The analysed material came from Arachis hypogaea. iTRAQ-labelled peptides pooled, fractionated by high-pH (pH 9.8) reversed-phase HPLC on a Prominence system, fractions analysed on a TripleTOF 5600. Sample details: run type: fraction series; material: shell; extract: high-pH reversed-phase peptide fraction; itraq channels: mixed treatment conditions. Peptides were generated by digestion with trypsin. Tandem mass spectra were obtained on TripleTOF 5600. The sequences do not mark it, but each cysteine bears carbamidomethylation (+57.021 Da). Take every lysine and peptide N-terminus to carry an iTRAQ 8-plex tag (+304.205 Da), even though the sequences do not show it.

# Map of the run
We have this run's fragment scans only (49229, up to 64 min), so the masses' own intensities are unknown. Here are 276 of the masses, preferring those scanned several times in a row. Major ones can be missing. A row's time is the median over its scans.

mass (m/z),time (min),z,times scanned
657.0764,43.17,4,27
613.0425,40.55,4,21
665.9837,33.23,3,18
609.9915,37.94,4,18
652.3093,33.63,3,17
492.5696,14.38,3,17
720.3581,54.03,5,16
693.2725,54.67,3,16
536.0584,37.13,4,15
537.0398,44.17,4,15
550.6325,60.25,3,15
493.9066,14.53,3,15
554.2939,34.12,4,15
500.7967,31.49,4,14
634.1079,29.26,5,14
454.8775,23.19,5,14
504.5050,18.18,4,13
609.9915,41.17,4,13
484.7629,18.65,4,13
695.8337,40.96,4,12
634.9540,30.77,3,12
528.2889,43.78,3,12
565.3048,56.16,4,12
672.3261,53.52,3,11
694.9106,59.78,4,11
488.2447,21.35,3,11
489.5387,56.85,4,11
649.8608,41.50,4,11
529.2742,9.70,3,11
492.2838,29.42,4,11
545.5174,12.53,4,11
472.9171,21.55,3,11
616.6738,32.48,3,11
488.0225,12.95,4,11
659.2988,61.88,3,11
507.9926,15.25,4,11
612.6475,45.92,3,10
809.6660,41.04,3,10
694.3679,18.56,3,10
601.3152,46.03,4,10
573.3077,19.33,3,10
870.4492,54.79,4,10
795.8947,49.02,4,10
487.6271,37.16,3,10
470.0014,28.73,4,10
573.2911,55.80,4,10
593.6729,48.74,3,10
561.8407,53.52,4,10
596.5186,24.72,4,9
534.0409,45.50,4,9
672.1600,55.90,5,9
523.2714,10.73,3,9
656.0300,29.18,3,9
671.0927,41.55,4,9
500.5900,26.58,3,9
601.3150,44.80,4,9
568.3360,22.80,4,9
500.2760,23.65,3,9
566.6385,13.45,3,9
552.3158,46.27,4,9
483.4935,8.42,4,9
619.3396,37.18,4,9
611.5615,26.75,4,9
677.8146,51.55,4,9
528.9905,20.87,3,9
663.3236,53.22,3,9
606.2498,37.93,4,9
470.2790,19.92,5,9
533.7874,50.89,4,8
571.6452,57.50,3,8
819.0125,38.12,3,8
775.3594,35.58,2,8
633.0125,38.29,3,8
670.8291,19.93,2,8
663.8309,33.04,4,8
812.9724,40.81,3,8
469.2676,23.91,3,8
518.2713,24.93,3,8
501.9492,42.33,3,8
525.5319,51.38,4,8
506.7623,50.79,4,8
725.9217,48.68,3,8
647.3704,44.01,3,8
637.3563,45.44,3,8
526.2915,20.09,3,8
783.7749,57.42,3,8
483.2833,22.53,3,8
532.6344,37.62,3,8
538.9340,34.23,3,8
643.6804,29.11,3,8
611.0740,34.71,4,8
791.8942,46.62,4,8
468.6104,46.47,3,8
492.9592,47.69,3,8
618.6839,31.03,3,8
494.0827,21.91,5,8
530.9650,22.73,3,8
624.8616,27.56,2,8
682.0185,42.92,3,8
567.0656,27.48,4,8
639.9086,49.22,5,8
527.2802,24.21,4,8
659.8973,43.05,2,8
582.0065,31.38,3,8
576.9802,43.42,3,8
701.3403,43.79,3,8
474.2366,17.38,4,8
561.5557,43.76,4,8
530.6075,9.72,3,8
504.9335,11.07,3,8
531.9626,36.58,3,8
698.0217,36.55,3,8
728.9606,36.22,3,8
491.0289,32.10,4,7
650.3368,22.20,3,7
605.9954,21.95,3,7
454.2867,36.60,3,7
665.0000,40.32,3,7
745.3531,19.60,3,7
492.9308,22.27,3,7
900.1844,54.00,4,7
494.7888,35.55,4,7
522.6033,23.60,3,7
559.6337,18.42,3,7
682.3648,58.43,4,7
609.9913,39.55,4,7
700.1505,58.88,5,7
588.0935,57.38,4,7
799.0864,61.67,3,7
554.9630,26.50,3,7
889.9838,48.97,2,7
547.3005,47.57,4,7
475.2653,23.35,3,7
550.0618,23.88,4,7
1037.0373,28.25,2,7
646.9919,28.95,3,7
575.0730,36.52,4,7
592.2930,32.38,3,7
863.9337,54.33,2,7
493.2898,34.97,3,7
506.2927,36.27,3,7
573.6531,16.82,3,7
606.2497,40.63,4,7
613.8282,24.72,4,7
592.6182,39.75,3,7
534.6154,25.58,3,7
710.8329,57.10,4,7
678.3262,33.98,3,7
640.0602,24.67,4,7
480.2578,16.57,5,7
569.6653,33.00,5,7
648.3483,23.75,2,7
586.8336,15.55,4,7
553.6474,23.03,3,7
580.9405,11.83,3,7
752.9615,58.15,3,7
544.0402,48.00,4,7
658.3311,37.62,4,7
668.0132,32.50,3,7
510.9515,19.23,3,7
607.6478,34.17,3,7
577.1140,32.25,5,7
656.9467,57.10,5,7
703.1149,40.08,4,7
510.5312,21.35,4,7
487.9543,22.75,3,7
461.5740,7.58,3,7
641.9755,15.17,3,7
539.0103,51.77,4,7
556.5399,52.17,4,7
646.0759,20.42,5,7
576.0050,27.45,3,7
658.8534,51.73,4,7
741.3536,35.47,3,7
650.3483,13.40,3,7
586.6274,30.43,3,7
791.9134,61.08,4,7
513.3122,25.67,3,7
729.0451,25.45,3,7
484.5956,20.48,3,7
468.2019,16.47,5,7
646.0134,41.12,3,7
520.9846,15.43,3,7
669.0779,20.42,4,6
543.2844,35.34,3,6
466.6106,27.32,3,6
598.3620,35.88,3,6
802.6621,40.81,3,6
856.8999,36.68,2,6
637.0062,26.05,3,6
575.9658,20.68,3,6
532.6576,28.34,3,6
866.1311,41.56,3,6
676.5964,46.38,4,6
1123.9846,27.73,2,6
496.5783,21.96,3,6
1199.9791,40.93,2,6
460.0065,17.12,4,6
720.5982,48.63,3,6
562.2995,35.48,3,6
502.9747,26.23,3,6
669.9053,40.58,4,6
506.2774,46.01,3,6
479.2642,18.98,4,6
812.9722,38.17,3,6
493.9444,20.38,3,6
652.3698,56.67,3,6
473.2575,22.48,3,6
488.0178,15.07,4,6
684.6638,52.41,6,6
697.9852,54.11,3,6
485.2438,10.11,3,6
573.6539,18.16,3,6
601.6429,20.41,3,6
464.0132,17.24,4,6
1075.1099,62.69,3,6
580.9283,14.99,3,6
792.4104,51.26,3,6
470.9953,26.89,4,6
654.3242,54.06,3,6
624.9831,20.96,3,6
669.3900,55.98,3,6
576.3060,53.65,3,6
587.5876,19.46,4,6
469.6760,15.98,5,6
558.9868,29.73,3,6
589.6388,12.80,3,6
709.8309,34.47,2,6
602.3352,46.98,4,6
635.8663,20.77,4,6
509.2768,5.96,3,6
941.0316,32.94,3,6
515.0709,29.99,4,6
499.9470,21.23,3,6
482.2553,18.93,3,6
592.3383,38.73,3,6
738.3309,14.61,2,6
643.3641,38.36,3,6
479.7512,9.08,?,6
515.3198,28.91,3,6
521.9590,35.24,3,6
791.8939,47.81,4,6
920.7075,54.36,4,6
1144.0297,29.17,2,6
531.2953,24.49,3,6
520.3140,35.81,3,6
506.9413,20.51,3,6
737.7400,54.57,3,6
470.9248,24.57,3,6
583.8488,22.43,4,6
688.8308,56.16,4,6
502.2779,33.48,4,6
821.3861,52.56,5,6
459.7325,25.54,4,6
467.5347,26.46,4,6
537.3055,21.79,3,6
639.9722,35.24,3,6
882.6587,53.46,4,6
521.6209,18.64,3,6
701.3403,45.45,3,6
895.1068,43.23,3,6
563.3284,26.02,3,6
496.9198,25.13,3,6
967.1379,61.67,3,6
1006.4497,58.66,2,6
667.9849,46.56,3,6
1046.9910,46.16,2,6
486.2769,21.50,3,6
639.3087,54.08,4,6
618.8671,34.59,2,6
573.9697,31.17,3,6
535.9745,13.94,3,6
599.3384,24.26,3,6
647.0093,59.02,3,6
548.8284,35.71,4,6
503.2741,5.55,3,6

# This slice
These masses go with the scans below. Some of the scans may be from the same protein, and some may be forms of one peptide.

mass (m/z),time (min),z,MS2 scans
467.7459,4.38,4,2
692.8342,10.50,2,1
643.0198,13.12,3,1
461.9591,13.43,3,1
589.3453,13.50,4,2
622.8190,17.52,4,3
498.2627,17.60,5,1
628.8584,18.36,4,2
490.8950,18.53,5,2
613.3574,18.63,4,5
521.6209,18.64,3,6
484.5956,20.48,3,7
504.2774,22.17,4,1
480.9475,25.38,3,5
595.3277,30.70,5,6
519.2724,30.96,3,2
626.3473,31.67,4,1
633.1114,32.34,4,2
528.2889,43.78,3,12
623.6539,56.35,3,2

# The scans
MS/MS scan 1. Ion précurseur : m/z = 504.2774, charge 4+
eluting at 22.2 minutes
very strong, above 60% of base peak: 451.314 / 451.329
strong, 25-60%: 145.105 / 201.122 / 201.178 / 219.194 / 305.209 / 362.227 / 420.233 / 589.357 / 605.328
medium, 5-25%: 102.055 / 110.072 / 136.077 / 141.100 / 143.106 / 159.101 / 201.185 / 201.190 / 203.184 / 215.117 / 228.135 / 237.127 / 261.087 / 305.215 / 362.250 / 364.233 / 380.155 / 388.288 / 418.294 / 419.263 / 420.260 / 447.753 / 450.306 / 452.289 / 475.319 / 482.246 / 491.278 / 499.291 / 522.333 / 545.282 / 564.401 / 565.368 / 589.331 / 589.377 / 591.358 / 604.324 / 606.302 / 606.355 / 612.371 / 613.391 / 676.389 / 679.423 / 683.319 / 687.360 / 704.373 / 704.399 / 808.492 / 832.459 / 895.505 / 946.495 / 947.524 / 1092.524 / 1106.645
Possible peptides:
- DANVQMEVATSLK (99%)
Source protein: AIG1-type G domain-containing protein (Ahy_A02g007260, A0A445EC73)
Interpreted peaks: 102.06 E immonium; 305.22 whole tag; 420.23 b1; 451.31 y1; 491.28 b2; 564.40 y2; 605.33 b3; 676.39 a4; 687.36 b4-17; 704.40 b4; 832.46 b5; 946.50 b6-17; 1092.52 b7

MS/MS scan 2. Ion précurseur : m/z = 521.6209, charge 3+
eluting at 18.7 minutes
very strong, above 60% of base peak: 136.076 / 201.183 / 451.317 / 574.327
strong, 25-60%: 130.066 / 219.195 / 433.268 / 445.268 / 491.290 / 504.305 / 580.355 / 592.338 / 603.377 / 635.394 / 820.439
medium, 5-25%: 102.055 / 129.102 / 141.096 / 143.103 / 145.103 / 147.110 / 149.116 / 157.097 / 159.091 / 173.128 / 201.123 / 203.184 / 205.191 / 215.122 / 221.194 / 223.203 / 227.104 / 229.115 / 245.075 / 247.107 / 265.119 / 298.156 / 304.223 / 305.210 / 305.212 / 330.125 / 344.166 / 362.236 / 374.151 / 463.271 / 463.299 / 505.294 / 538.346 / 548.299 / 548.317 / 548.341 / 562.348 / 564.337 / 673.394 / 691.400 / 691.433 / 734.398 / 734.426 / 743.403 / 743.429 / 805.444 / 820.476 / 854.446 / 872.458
Possible peptides:
- WTVEYEK (99%)
Source protein: Bet v I/Major latex protein domain-containing protein (Ahy_A08g040444, A0A445BZL2)
Interpreted peaks: 102.06 E immonium; 136.08 Y immonium; 159.09 W immonium; 173.13 internal TV-28; 201.12 internal TV; 229.12 internal VE; 305.21 whole tag; 451.32 y1; 463.30 a1; 491.29 b1; 562.35 y2-18; 564.34 a2; 574.33 b2-18; 580.36 y2; 592.34 b2; 673.39 b3-18; 691.40 b3; 743.43 y3; 820.44 b4; 854.45 y4-18; 872.46 y4

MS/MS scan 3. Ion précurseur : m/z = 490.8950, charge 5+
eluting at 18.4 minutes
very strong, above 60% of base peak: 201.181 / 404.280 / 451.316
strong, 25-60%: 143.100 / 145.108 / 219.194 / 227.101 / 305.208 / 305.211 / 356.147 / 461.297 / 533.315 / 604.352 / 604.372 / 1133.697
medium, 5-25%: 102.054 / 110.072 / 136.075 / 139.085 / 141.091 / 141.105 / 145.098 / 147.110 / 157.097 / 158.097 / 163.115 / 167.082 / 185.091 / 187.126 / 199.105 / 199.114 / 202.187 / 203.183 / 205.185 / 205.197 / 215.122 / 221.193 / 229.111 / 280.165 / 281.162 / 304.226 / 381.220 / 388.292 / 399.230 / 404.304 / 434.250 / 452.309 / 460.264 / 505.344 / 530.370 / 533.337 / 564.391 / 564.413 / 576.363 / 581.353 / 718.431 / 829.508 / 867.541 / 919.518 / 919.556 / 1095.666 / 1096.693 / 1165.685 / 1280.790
Possible peptides:
- VEAPKPSLTPEELK (99%)
Source protein: UBA domain-containing protein (Ahy_B03g061739, A0A444ZRV1)
Interpreted peaks: 102.05 E immonium; 305.21 whole tag; 356.15 internal PEE; 404.28 b1; 451.32 y1; 460.26 y5^2; 505.34 a2; 533.32 b2; 564.41 y2; 576.36 a3; 604.35 b3; 919.56 y5; 1133.70 b5

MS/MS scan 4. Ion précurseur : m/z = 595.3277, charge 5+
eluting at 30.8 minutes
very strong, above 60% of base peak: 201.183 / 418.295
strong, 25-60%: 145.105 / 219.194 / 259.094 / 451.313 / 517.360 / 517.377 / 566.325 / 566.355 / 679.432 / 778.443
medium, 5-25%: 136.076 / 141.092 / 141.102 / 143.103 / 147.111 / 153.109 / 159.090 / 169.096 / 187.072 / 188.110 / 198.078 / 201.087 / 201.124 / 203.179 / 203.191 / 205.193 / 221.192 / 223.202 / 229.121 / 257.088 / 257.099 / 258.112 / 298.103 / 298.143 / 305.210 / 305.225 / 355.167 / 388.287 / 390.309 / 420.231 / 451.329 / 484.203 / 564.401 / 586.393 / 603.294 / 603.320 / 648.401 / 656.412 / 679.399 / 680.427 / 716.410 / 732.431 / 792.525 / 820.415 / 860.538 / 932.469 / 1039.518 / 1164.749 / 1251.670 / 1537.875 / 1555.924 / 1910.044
Possible peptides:
- LVSQKFEDPAEGEAALIDK (99%)
Source protein: V-type proton ATPase catalytic subunit A (Ahy_A04g021649, A0A445DLJ6)
Interpreted peaks: 258.11 internal AEG; 298.14 internal PAE; 305.21 whole tag; 390.31 a1; 418.30 b1; 451.31 y1; 484.20 internal PAEGE; 517.36 b2; 566.36 y2; 586.39 b3-18; 648.40 internal SQK; 656.41 b6^2; 679.43 y3; 680.43 y3 isotope; 732.43 b4; 778.44 b8^2; 792.53 y4; 1164.75 b5; 1537.88 b8-18; 1555.92 b8; 1910.04 b12

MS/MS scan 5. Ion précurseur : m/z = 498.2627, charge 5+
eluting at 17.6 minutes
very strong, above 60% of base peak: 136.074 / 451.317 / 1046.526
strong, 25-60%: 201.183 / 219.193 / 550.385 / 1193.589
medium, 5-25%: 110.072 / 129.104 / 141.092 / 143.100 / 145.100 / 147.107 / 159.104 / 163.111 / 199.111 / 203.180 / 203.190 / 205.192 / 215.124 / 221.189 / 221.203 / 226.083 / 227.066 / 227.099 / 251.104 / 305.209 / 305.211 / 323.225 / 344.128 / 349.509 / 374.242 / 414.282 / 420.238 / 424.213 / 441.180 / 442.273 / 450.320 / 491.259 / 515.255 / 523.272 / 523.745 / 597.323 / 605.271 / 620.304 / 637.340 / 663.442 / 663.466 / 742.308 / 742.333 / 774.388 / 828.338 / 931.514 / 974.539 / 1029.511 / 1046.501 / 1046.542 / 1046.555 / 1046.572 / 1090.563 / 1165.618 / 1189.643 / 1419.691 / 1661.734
Possible peptides:
- HFRGEDFPEQNYIVK (99%)
Source protein: Formate dehydrogenase, mitochondrial (Ahy_A05g022553, A0A444Z225)
Interpreted peaks: 110.07 H immonium; 136.07 Y immonium; 199.11 internal PE-28; 227.10 internal PE; 305.21 whole tag; 349.51 b6^3; 414.28 a1; 442.27 b1; 451.32 y1; 515.26 b6-17^2; 550.39 y2; 597.32 b7^2; 637.34 b8-17^2; 663.47 y3; 774.39 b10^2; 931.51 b5; 1029.51 b6-17; 1046.53 b6; 1193.59 b7; 1419.69 b9; 1661.73 b11

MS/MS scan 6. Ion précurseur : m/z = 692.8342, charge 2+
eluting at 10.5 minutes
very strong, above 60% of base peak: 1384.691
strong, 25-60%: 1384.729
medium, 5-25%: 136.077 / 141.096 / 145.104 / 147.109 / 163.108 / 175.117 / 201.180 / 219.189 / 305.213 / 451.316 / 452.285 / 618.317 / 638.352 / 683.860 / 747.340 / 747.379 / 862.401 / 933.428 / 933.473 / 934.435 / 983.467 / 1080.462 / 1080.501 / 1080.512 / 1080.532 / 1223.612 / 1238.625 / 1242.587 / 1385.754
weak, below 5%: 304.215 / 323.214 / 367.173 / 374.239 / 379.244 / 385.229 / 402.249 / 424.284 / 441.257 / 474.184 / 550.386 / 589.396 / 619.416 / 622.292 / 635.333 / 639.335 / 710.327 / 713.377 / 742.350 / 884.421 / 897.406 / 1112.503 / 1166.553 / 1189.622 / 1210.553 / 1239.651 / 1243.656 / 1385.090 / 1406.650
Possible peptides:
- FADESEQVR (99%)
Source protein: RRM domain-containing protein (Ahy_A01g000809, A0A445ELG4)
Interpreted peaks: 175.12 y1; 305.21 whole tag; 385.23 y3-17; 402.25 y3; 424.28 a1; 452.29 b1; 618.32 y5; 638.35 b3; 683.86 parent-18^2; 747.38 y6; 862.40 y7; 933.43 y8; 983.47 b6; 1210.55 b8; 1384.69 parent

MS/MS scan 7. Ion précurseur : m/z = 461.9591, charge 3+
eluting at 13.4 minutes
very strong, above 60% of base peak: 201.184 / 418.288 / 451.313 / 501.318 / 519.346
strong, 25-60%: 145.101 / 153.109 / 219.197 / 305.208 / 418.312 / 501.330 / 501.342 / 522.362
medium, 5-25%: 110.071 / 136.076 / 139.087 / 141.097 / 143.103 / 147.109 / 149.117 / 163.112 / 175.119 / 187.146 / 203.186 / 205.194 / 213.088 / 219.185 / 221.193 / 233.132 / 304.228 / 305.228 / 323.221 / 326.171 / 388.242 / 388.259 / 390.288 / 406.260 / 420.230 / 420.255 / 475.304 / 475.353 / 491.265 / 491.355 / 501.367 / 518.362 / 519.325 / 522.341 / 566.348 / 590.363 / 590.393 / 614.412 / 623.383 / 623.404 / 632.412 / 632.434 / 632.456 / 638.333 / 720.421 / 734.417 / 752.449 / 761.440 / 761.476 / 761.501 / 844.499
Possible peptides:
- ITLETAK (99%)
Source protein: V-type proton ATPase catalytic subunit A (Ahy_A04g021649, A0A445DLJ6)
Interpreted peaks: 305.21 whole tag; 418.29 b1; 451.31 y1; 491.36 a2; 501.33 b2-18; 519.35 b2; 522.36 y2; 614.41 b3-18; 623.40 y3; 632.43 b3; 752.45 y4; 761.48 b4; 844.50 b5-18

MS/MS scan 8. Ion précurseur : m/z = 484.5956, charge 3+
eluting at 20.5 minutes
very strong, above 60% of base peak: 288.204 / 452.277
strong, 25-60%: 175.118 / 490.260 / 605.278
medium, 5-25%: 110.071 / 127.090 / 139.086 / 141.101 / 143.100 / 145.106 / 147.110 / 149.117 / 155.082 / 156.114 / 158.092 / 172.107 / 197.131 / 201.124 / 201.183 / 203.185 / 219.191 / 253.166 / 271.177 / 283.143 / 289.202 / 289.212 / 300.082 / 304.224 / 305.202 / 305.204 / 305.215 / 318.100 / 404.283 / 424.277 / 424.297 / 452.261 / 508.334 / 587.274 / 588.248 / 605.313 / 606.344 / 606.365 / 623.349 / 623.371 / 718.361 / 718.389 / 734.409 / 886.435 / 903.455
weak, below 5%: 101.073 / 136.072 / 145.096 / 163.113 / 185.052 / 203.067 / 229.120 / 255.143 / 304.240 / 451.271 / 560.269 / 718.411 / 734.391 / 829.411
Possible peptides:
- FPGQLN[Deamidated]SDLR (98%)
Source protein: Tubulin beta chain (Ahy_B06g079820, A0A444YG88)
Interpreted peaks: 101.07 Q immonium; 155.08 internal PG; 158.09 y1-17; 175.12 y1; 185.05 internal N[Deamidated]S-18; 201.12 internal LN[Deamidated]-28; 203.07 internal N[Deamidated]S; 229.12 internal LN[Deamidated]; 271.18 y2-17; 283.14 internal PGQ; 288.20 y2; 289.20 y2 isotope; 289.21 y2 isotope; 305.22 whole tag; 424.28 a1; 452.28 b1; 490.26 y4; 587.27 y5-18; 588.25 y5-17; 605.28 y5; 606.37 b3; 718.36 y6; 734.41 b4; 829.41 y7-17; 886.44 y8-17; 903.46 y8

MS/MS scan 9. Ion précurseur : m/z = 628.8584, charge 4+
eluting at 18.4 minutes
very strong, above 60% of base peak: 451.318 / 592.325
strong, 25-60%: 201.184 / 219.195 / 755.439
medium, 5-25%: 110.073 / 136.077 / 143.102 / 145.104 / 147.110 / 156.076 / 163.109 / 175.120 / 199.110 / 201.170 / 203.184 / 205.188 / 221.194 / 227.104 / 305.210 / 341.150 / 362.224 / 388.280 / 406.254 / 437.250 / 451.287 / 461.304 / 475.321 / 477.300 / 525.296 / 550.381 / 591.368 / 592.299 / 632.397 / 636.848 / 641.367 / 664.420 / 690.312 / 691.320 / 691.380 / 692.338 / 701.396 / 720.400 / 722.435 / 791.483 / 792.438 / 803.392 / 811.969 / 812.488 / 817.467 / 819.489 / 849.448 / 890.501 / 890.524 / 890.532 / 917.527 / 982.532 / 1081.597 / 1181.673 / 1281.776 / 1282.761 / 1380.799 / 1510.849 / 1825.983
Possible peptides:
- TADVTGKVELPENVK (99%)
Source protein: a variant or close relative of Elongation factor Tu (Ahy_B06g080075, A0A444YGW9)
Interpreted peaks: 305.21 whole tag; 406.25 b1; 437.25 y5-17^2; 451.32 y1; 477.30 b2; 550.38 y2; 591.37 internal TGK; 592.33 b3; 632.40 b7-18^2; 641.37 b7^2; 664.42 y3; 691.38 b4; 755.44 b9^2; 792.44 b5; 811.97 b10^2; 849.45 b6; 890.52 y5; 1281.78 b7; 1282.76 b7 isotope; 1380.80 b8

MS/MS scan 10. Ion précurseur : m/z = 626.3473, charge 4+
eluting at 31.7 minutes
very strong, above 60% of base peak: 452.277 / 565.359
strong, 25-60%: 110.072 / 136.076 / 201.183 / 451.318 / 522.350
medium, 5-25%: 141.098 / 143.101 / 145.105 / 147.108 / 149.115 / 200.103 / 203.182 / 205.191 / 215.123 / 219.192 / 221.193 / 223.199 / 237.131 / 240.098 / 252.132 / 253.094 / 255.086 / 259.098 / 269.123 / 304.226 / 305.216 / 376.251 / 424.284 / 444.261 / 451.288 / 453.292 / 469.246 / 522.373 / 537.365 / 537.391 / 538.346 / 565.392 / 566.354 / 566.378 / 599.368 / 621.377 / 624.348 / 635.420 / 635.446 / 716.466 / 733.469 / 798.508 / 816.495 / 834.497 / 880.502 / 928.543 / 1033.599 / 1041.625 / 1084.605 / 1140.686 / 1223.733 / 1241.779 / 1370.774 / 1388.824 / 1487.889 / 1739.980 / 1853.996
Possible peptides:
- FLPATAQVASQQGTYLAK (99%)
Source protein: NADH:ubiquinone reductase (non-electrogenic) (Ahy_A02g005816, A0A445E8H6)
Interpreted peaks: 136.08 Y immonium; 200.10 internal AQ; 305.22 whole tag; 424.28 a1; 451.32 y1; 452.28 b1; 469.25 internal PATAQ; 522.35 y2; 537.37 a2; 565.36 b2; 566.35 b2 isotope; 635.45 y3; 733.47 b4; 798.51 y4; 816.50 b5-18; 834.50 b5; 1033.60 b7; 1084.61 y7; 1370.77 y10
Likely also present: AAIRPDIVTFVHDNISK (4+), giving 538.35 y2; 716.47 b4; 880.50 y5; 928.54 b6; 1041.63 b7; 1388.82 b10; 1487.89 b11; 1739.98 b13; 1854.00 b14

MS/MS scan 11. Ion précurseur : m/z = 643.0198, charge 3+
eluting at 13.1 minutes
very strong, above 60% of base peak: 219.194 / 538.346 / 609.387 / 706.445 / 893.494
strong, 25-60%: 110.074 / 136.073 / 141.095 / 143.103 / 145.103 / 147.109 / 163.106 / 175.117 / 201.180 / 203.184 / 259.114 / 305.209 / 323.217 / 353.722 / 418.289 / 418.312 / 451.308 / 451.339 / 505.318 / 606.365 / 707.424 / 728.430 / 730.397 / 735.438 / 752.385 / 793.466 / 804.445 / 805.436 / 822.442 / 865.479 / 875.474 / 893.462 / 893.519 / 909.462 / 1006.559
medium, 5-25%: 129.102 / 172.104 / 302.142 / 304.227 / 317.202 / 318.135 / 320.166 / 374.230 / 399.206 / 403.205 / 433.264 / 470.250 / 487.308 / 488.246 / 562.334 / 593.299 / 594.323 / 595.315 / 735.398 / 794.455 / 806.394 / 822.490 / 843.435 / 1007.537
Possible peptides:
- LSTESAIQSPASK (99%)
Source protein: Bet v I/Major latex protein domain-containing protein (Ahy_A08g040444, A0A445BZL2)
Interpreted peaks: 305.21 y3^2; 353.72 y4^2; 418.29 b1; 451.31 y1; 487.31 b2-18; 505.32 b2; 538.35 y2; 606.37 b3; 609.39 y3; 706.45 y4; 707.42 a4; 735.44 b4; 793.47 y5; 794.46 a5; 804.45 b5-18; 822.44 b5; 865.48 a6; 875.47 b6-18; 893.49 b6; 1006.56 b7

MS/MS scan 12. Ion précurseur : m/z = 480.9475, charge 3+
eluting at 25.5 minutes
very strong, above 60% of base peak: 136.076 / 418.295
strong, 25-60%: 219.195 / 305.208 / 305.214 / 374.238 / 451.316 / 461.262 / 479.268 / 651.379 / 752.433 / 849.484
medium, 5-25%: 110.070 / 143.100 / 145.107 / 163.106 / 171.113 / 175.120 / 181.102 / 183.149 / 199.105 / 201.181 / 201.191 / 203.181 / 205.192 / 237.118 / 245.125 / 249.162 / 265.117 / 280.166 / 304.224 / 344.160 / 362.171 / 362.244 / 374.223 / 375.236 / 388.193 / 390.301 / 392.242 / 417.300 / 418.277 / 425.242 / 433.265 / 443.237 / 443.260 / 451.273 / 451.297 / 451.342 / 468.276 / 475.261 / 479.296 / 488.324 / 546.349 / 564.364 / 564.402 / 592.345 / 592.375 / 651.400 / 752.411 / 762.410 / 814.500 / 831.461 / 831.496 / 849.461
Possible peptides:
- SSIPTYLISR (99%)
Source protein: a variant or close relative of Asparagine synthetase [glutamine-hydrolyzing] (Ahy_A07g032414, A0A444YB10)
Interpreted peaks: 136.08 Y immonium; 175.12 y1; 245.13 y2-17; 305.21 whole tag; 344.16 internal PTY-18; 362.17 internal PTY; 375.24 y3; 392.24 b1; 425.24 y7^2; 451.27 a2; 461.26 b2-18; 475.26 parent-17^3; 479.27 b2; 488.32 y4; 564.36 a3; 592.38 b3; 651.38 y5; 752.43 y6; 831.46 y7-18; 849.48 y7

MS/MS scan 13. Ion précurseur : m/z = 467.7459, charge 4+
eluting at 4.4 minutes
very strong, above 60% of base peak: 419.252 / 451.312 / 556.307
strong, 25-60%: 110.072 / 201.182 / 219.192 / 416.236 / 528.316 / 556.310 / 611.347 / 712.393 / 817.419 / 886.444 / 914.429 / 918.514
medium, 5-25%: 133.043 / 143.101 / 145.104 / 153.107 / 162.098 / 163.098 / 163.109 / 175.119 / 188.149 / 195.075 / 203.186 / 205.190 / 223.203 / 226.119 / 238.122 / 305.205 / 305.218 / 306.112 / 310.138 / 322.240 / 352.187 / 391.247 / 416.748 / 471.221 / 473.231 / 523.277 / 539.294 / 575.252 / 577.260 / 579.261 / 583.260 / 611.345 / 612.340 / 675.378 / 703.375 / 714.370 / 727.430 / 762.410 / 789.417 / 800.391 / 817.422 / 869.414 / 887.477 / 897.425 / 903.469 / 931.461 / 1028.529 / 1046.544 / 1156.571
Possible peptides:
- NHFNNPQTCK (99%)
Source protein: Osmotin-like protein (Ahy_A03g016759, A0A445E480)
Interpreted peaks: 110.07 H immonium; 133.04 C(cam) immonium; 226.12 internal PQ; 305.21 whole tag; 352.19 b3^2; 419.25 b1; 451.31 y1; 528.32 a2; 539.29 b2-17; 556.31 b2; 611.35 y2; 612.34 y2 isotope; 675.38 a3; 703.38 b3; 712.39 y3; 789.42 a4; 800.39 b4-17; 817.42 b4; 903.47 a5; 914.43 b5-17; 931.46 b5; 1028.53 b6; 1156.57 b7

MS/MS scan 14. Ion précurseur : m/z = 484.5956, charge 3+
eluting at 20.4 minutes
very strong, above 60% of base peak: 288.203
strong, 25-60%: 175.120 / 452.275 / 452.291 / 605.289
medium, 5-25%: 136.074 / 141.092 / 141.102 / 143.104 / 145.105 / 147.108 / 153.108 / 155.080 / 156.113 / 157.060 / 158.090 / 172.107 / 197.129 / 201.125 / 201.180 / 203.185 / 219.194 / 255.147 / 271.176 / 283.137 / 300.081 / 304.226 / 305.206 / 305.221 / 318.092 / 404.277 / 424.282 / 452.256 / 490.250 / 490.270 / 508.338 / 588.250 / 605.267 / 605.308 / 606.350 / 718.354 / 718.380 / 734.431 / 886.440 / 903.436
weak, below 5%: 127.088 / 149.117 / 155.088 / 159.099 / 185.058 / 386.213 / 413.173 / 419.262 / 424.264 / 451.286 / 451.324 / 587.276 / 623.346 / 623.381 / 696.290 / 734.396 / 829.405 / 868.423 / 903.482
The same precursor as scan 8 and at about the same time. Shared peaks include that scan's b1, b3, y1, y2, y4, y5 and y8.
Possible peptides:
- FPGQLN[Deamidated]SDLR (98%)
Source protein: Tubulin beta chain (Ahy_B06g079820, A0A444YG88)
Interpreted peaks: 127.09 internal PG-28; 155.08 internal PG; 158.09 y1-17; 175.12 y1; 271.18 y2-17; 283.14 internal PGQ; 288.20 y2; 300.08 internal N[Deamidated]SD-18; 318.09 internal N[Deamidated]SD; 386.21 y3-17; 424.28 a1; 452.28 b1; 490.27 y4; 587.28 y5-18; 588.25 y5-17; 605.29 y5; 606.35 b3; 718.38 y6; 734.43 b4; 829.41 y7-17; 886.44 y8-17; 903.44 y8

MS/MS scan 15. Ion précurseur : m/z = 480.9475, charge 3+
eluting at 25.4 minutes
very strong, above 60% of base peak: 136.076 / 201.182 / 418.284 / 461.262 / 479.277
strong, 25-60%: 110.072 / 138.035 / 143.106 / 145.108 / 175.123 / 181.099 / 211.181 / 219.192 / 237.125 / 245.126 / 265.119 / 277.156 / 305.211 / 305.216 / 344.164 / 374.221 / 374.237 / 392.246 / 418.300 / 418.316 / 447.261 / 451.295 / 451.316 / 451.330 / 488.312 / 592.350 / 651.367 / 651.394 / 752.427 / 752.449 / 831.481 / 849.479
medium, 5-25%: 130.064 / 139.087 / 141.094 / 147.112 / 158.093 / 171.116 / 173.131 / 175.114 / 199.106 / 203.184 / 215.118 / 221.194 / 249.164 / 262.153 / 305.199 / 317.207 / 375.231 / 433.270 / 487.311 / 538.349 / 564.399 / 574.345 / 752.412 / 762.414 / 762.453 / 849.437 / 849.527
The same precursor as scan 12 and at about the same time. Shared peaks include scan 12's b1, b2, y1, y3, y4, y5, y6 and y7.
Possible peptides:
- SSIPTYLISR (99%)
Source protein: a variant or close relative of Asparagine synthetase [glutamine-hydrolyzing] (Ahy_A07g032414, A0A444YB10)
Interpreted peaks: 136.08 Y immonium; 158.09 y1-17; 175.12 y1; 245.13 y2-17; 262.15 y2; 305.21 whole tag; 375.23 y3; 392.25 b1; 451.30 a2; 461.26 b2-18; 479.28 b2; 488.31 y4; 574.35 b3-18; 592.35 b3; 651.39 y5; 752.43 y6; 831.48 y7-18; 849.48 y7

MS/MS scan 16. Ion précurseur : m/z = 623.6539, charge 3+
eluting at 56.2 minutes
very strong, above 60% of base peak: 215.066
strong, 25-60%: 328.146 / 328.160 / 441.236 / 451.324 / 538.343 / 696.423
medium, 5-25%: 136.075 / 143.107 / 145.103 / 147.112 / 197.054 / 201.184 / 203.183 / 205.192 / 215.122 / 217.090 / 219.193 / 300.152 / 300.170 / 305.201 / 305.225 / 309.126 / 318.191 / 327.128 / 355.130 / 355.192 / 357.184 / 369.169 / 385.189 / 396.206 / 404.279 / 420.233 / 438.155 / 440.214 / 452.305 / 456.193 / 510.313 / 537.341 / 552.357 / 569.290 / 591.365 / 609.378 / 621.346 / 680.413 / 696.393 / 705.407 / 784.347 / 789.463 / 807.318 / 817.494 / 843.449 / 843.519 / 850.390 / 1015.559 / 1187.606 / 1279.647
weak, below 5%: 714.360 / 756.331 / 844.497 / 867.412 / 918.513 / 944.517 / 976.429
Possible peptides: no confident match

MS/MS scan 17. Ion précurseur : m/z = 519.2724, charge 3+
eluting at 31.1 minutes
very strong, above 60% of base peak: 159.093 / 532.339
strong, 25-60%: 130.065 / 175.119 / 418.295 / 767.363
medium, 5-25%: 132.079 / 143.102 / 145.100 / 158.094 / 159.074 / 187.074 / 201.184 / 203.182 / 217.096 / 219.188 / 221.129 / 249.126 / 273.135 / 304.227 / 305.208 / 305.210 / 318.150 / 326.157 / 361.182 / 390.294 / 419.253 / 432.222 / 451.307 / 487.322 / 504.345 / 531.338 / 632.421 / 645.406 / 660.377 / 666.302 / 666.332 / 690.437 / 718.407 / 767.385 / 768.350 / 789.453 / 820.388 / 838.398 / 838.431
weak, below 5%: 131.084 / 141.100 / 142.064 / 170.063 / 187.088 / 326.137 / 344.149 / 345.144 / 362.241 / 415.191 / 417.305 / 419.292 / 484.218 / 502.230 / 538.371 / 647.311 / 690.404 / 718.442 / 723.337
Possible peptides:
- LNWATFSAGER (99%)
Source protein: RRM domain-containing protein (Ahy_A01g000809, A0A445ELG4)
Interpreted peaks: 131.08 internal SA-28; 158.09 y1-17; 159.07 internal SA; 159.09 W immonium; 175.12 y1; 187.07 internal GE; 221.13 internal TF-28; 249.13 internal TF; 305.21 whole tag; 344.15 y3-17; 345.14 internal SAGE; 361.18 y3; 390.29 a1; 415.19 y4-17; 418.30 b1; 419.29 b1 isotope; 432.22 y4; 502.23 y5-17; 504.35 a2; 532.34 b2; 718.41 b3; 767.36 y7; 789.45 b4; 820.39 y8-18; 838.40 y8

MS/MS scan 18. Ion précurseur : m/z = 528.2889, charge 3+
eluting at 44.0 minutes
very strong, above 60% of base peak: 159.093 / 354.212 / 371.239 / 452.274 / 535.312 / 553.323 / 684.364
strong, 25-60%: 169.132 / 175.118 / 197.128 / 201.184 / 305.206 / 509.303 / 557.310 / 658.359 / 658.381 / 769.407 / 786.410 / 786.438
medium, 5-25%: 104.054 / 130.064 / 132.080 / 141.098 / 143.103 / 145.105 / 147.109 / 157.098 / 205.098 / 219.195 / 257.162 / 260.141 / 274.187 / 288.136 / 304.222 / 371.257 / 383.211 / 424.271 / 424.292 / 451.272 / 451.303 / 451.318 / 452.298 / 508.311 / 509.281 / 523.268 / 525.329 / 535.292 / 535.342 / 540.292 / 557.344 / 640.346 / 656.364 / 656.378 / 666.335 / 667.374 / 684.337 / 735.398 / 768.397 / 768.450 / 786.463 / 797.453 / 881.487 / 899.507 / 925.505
Possible peptides:
- FTMLQTWPVR (99%)
Source protein: V-type proton ATPase catalytic subunit A (Ahy_A04g021649, A0A445DLJ6)
Interpreted peaks: 104.05 M immonium; 159.09 W immonium; 169.13 internal PV-28; 175.12 y1; 197.13 internal PV; 257.16 y2-17; 260.14 internal TW-28; 274.19 y2; 288.14 internal TW; 305.21 whole tag; 354.21 y3-17; 371.24 y3; 383.21 internal WPV; 424.29 a1; 452.27 b1; 525.33 a2; 535.31 b2-18; 540.29 y4-17; 553.32 b2; 557.31 y4; 640.35 y5-18; 656.38 a3; 658.36 y5; 684.36 b3; 768.40 y6-18; 769.41 y6-17; 786.44 y6; 797.45 b4; 881.49 y7-18; 899.51 y7; 925.51 b5

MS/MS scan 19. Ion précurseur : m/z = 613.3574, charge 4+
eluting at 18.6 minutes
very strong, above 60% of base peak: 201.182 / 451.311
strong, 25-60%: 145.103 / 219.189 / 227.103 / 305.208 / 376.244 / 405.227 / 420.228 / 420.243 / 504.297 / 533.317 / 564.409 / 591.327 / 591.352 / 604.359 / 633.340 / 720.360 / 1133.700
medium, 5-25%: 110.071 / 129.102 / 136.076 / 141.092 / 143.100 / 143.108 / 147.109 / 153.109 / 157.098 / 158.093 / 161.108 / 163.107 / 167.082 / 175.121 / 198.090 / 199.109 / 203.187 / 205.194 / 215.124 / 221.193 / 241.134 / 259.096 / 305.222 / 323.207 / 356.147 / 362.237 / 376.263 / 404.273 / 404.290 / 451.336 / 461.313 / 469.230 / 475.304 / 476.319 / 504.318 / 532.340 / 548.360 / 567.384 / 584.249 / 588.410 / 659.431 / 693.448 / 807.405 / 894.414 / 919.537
Same neutral mass as scan 3, in a different charge state and at about the same time. Shared peaks include that scan's b1, b2, b3, b5, y1, y2 and y5.
Possible peptides:
- VEAPKPSLTPEELK (99%)
Source protein: UBA domain-containing protein (Ahy_B03g061739, A0A444ZRV1)
Interpreted peaks: 305.21 whole tag; 404.27 b1; 451.31 y1; 533.32 b2; 564.41 y2; 604.36 b3; 693.45 y3; 919.54 y5; 1133.70 b5

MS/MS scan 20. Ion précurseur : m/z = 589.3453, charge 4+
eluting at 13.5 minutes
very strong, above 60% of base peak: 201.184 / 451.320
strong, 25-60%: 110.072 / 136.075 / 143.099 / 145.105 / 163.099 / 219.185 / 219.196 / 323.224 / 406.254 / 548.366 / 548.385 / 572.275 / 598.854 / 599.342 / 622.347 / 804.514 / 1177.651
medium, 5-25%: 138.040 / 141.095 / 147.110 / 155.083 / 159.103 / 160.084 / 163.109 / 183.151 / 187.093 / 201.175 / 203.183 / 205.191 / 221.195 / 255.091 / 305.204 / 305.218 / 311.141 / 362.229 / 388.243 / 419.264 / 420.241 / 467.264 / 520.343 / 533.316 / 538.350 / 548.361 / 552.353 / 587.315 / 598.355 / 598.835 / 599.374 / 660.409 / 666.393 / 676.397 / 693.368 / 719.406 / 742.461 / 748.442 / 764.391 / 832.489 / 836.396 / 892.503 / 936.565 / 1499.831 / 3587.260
Possible peptides:
- TSEAAKPISLEAPK (99%)
Source protein: UBA domain-containing protein (Ahy_B03g061739, A0A444ZRV1)
Interpreted peaks: 406.25 b1; 451.32 y1; 548.37 y2; 598.85 b6^2; 622.35 b3; 693.37 b4; 748.44 y4; 764.39 b5

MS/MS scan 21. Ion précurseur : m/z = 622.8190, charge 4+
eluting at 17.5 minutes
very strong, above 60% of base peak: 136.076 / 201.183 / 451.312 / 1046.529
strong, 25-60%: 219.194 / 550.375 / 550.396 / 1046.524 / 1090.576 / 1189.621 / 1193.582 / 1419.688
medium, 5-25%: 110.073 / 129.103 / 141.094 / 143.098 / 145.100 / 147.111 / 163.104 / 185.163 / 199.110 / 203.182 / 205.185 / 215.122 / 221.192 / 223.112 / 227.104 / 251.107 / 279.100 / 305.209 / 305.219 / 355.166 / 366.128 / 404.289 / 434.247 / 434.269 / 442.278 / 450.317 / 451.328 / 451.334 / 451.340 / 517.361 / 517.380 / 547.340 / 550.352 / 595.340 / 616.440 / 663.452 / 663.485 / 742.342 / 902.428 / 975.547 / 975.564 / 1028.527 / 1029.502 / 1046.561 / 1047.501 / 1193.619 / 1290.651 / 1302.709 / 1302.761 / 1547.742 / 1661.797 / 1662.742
Possible peptides:
- HFRGEDFPEQNYIVK as its M+1 isotope (50%)
- HFRGEDFPEQN[Deamidated]YIVK (30%)
- HFRGEDFPEQ[Deamidated]NYIVK (10%)
- another sequence or form (10%)
Source protein: Formate dehydrogenase, mitochondrial (Ahy_A05g022553, A0A444Z225)
Interpreted peaks (first sequence): 110.07 H immonium; 136.08 Y immonium; 305.21 whole tag; 355.17 internal PEQ; 442.28 b1; 451.31 y1; 550.40 y2; 663.49 y3; 1028.53 b6-18; 1029.50 b6-17; 1046.53 b6; 1193.62 b7; 1290.65 b8; 1419.69 b9; 1547.74 b10; 1661.80 b11

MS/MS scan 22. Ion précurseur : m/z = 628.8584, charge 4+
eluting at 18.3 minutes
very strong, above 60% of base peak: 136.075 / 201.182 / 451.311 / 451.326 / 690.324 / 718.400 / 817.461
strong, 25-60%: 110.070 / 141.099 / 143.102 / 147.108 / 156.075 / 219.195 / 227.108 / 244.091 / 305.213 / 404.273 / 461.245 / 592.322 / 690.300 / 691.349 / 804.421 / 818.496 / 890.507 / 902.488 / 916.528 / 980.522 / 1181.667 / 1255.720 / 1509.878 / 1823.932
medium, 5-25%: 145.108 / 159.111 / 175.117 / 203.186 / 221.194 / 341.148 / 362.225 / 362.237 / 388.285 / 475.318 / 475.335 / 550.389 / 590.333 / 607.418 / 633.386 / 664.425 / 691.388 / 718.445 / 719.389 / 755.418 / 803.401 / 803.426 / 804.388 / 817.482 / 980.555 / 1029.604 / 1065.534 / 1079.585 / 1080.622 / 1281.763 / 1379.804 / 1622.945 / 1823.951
The same precursor as scan 9 and at about the same time. Shared peaks include that scan's b3, b4, b7, y1, y2, y3 and y5.
Possible peptides:
- TADVTGKVELPENVK (99%)
Source protein: a variant or close relative of Elongation factor Tu (Ahy_B06g080075, A0A444YGW9)
Interpreted peaks: 305.21 whole tag; 451.31 y1; 550.39 y2; 592.32 b3; 664.43 y3; 691.39 b4; 755.42 b9^2; 890.51 y5; 916.53 b12-17^2; 1281.76 b7; 1509.88 b9; 1622.95 b10

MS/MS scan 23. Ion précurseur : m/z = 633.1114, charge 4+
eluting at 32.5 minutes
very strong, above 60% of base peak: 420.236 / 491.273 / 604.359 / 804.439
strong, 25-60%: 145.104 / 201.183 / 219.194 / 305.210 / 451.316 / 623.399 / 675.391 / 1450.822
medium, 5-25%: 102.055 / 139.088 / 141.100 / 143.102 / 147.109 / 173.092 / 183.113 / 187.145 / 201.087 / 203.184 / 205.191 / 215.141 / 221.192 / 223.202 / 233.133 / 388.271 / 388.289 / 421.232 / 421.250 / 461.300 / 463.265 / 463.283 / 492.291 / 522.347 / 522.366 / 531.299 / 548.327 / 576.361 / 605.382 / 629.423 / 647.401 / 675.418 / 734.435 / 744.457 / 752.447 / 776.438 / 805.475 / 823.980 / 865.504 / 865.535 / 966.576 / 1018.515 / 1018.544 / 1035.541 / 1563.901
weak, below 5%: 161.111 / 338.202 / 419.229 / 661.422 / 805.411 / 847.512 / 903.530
Against scan 7, the neutral mass is about 1145.56 Da heavier. Recurring here: that scan's y1, y3 and y4.
Possible peptides:
- DALAEVDKITLETAK (99%)
Source protein: V-type proton ATPase catalytic subunit A (Ahy_A04g021649, A0A445DLJ6)
Interpreted peaks: 102.06 E immonium; 173.09 internal TA; 187.15 internal IT-28; 201.09 internal AE; 215.14 internal IT; 305.21 whole tag; 420.24 b1; 451.32 y1; 463.28 a2; 491.27 b2; 522.35 y2; 548.33 internal DK; 576.36 a3; 604.36 b3; 605.38 y3-18; 623.40 y3; 647.40 a4; 661.42 internal DKI; 675.39 b4; 734.44 y4-18; 752.45 y4; 776.44 a5; 804.44 b5; 805.48 y9-17^2; 823.98 b10-18^2; 847.51 y5-18; 865.54 y5; 903.53 b6; 966.58 y6; 1018.54 b7; 1450.82 b8; 1563.90 b9

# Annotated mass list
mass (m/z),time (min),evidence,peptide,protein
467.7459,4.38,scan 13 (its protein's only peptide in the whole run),NHFNNPQTCK,Osmotin-like protein (A0A445E480) (rests on one peptide)
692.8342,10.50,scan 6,FADESEQVR,RRM domain-containing protein (A0A445ELG4)
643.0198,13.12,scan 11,LSTESAIQSPASK,Bet v I/Major latex protein domain-containing protein (A0A445BZL2)
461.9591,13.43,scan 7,ITLETAK,V-type proton ATPase catalytic subunit A (A0A445DLJ6)
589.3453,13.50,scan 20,TSEAAKPISLEAPK,UBA domain-containing protein (A0A444ZRV1)
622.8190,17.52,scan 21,HFRGEDFPEQNYIVK as its M+1 isotope (modification uncertain),"Formate dehydrogenase, mitochondrial (A0A444Z225)"
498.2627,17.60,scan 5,HFRGEDFPEQNYIVK,"Formate dehydrogenase, mitochondrial (A0A444Z225)"
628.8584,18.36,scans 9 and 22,TADVTGKVELPENVK,a variant or close relative of Elongation factor Tu (A0A444YGW9)
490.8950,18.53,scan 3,VEAPKPSLTPEELK,UBA domain-containing protein (A0A444ZRV1)
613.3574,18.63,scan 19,VEAPKPSLTPEELK,UBA domain-containing protein (A0A444ZRV1)
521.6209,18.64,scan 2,WTVEYEK,Bet v I/Major latex protein domain-containing protein (A0A445BZL2)
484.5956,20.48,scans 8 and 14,FPGQLN[Deamidated]SDLR,Tubulin beta chain (A0A444YG88)
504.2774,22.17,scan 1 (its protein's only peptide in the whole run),DANVQMEVATSLK,AIG1-type G domain-containing protein (A0A445EC73) (rests on one peptide)
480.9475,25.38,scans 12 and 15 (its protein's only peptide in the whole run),SSIPTYLISR,a variant or close relative of Asparagine synthetase [glutamine-hydrolyzing] (A0A444YB10) (rests on one peptide)
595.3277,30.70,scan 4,LVSQKFEDPAEGEAALIDK,V-type proton ATPase catalytic subunit A (A0A445DLJ6)
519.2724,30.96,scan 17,LNWATFSAGER,RRM domain-containing protein (A0A445ELG4)
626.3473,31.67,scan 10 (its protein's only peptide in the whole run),FLPATAQVASQQGTYLAK,NADH:ubiquinone reductase (non-electrogenic) (A0A445E8H6) (rests on one peptide)
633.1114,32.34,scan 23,DALAEVDKITLETAK,V-type proton ATPase catalytic subunit A (A0A445DLJ6)
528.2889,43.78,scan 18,FTMLQTWPVR,V-type proton ATPase catalytic subunit A (A0A445DLJ6)
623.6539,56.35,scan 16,unassigned,-

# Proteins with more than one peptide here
- Scans 2 and 11: 2 peptides of Bet v I/Major latex protein domain-containing protein (Ahy_A08g040444, A0A445BZL2). These scans cover residues 7-19 and 118-124 of its 237 residues.
- Scans 3, 19 and 20: 2 peptides of UBA domain-containing protein (Ahy_B03g061739, A0A444ZRV1). These scans cover residues 74-87 and 171-184 of its 416 residues.
- Scans 4, 7, 18 and 23: 4 peptides of V-type proton ATPase catalytic subunit A (Ahy_A04g021649, A0A445DLJ6). These scans cover residues 289-298, 586-600 and 669-687 of its 707 residues.
- Scans 6 and 17: 2 peptides of RRM domain-containing protein (Ahy_A01g000809, A0A445ELG4). These scans cover residues 142-152 and 209-217 of its 440 residues.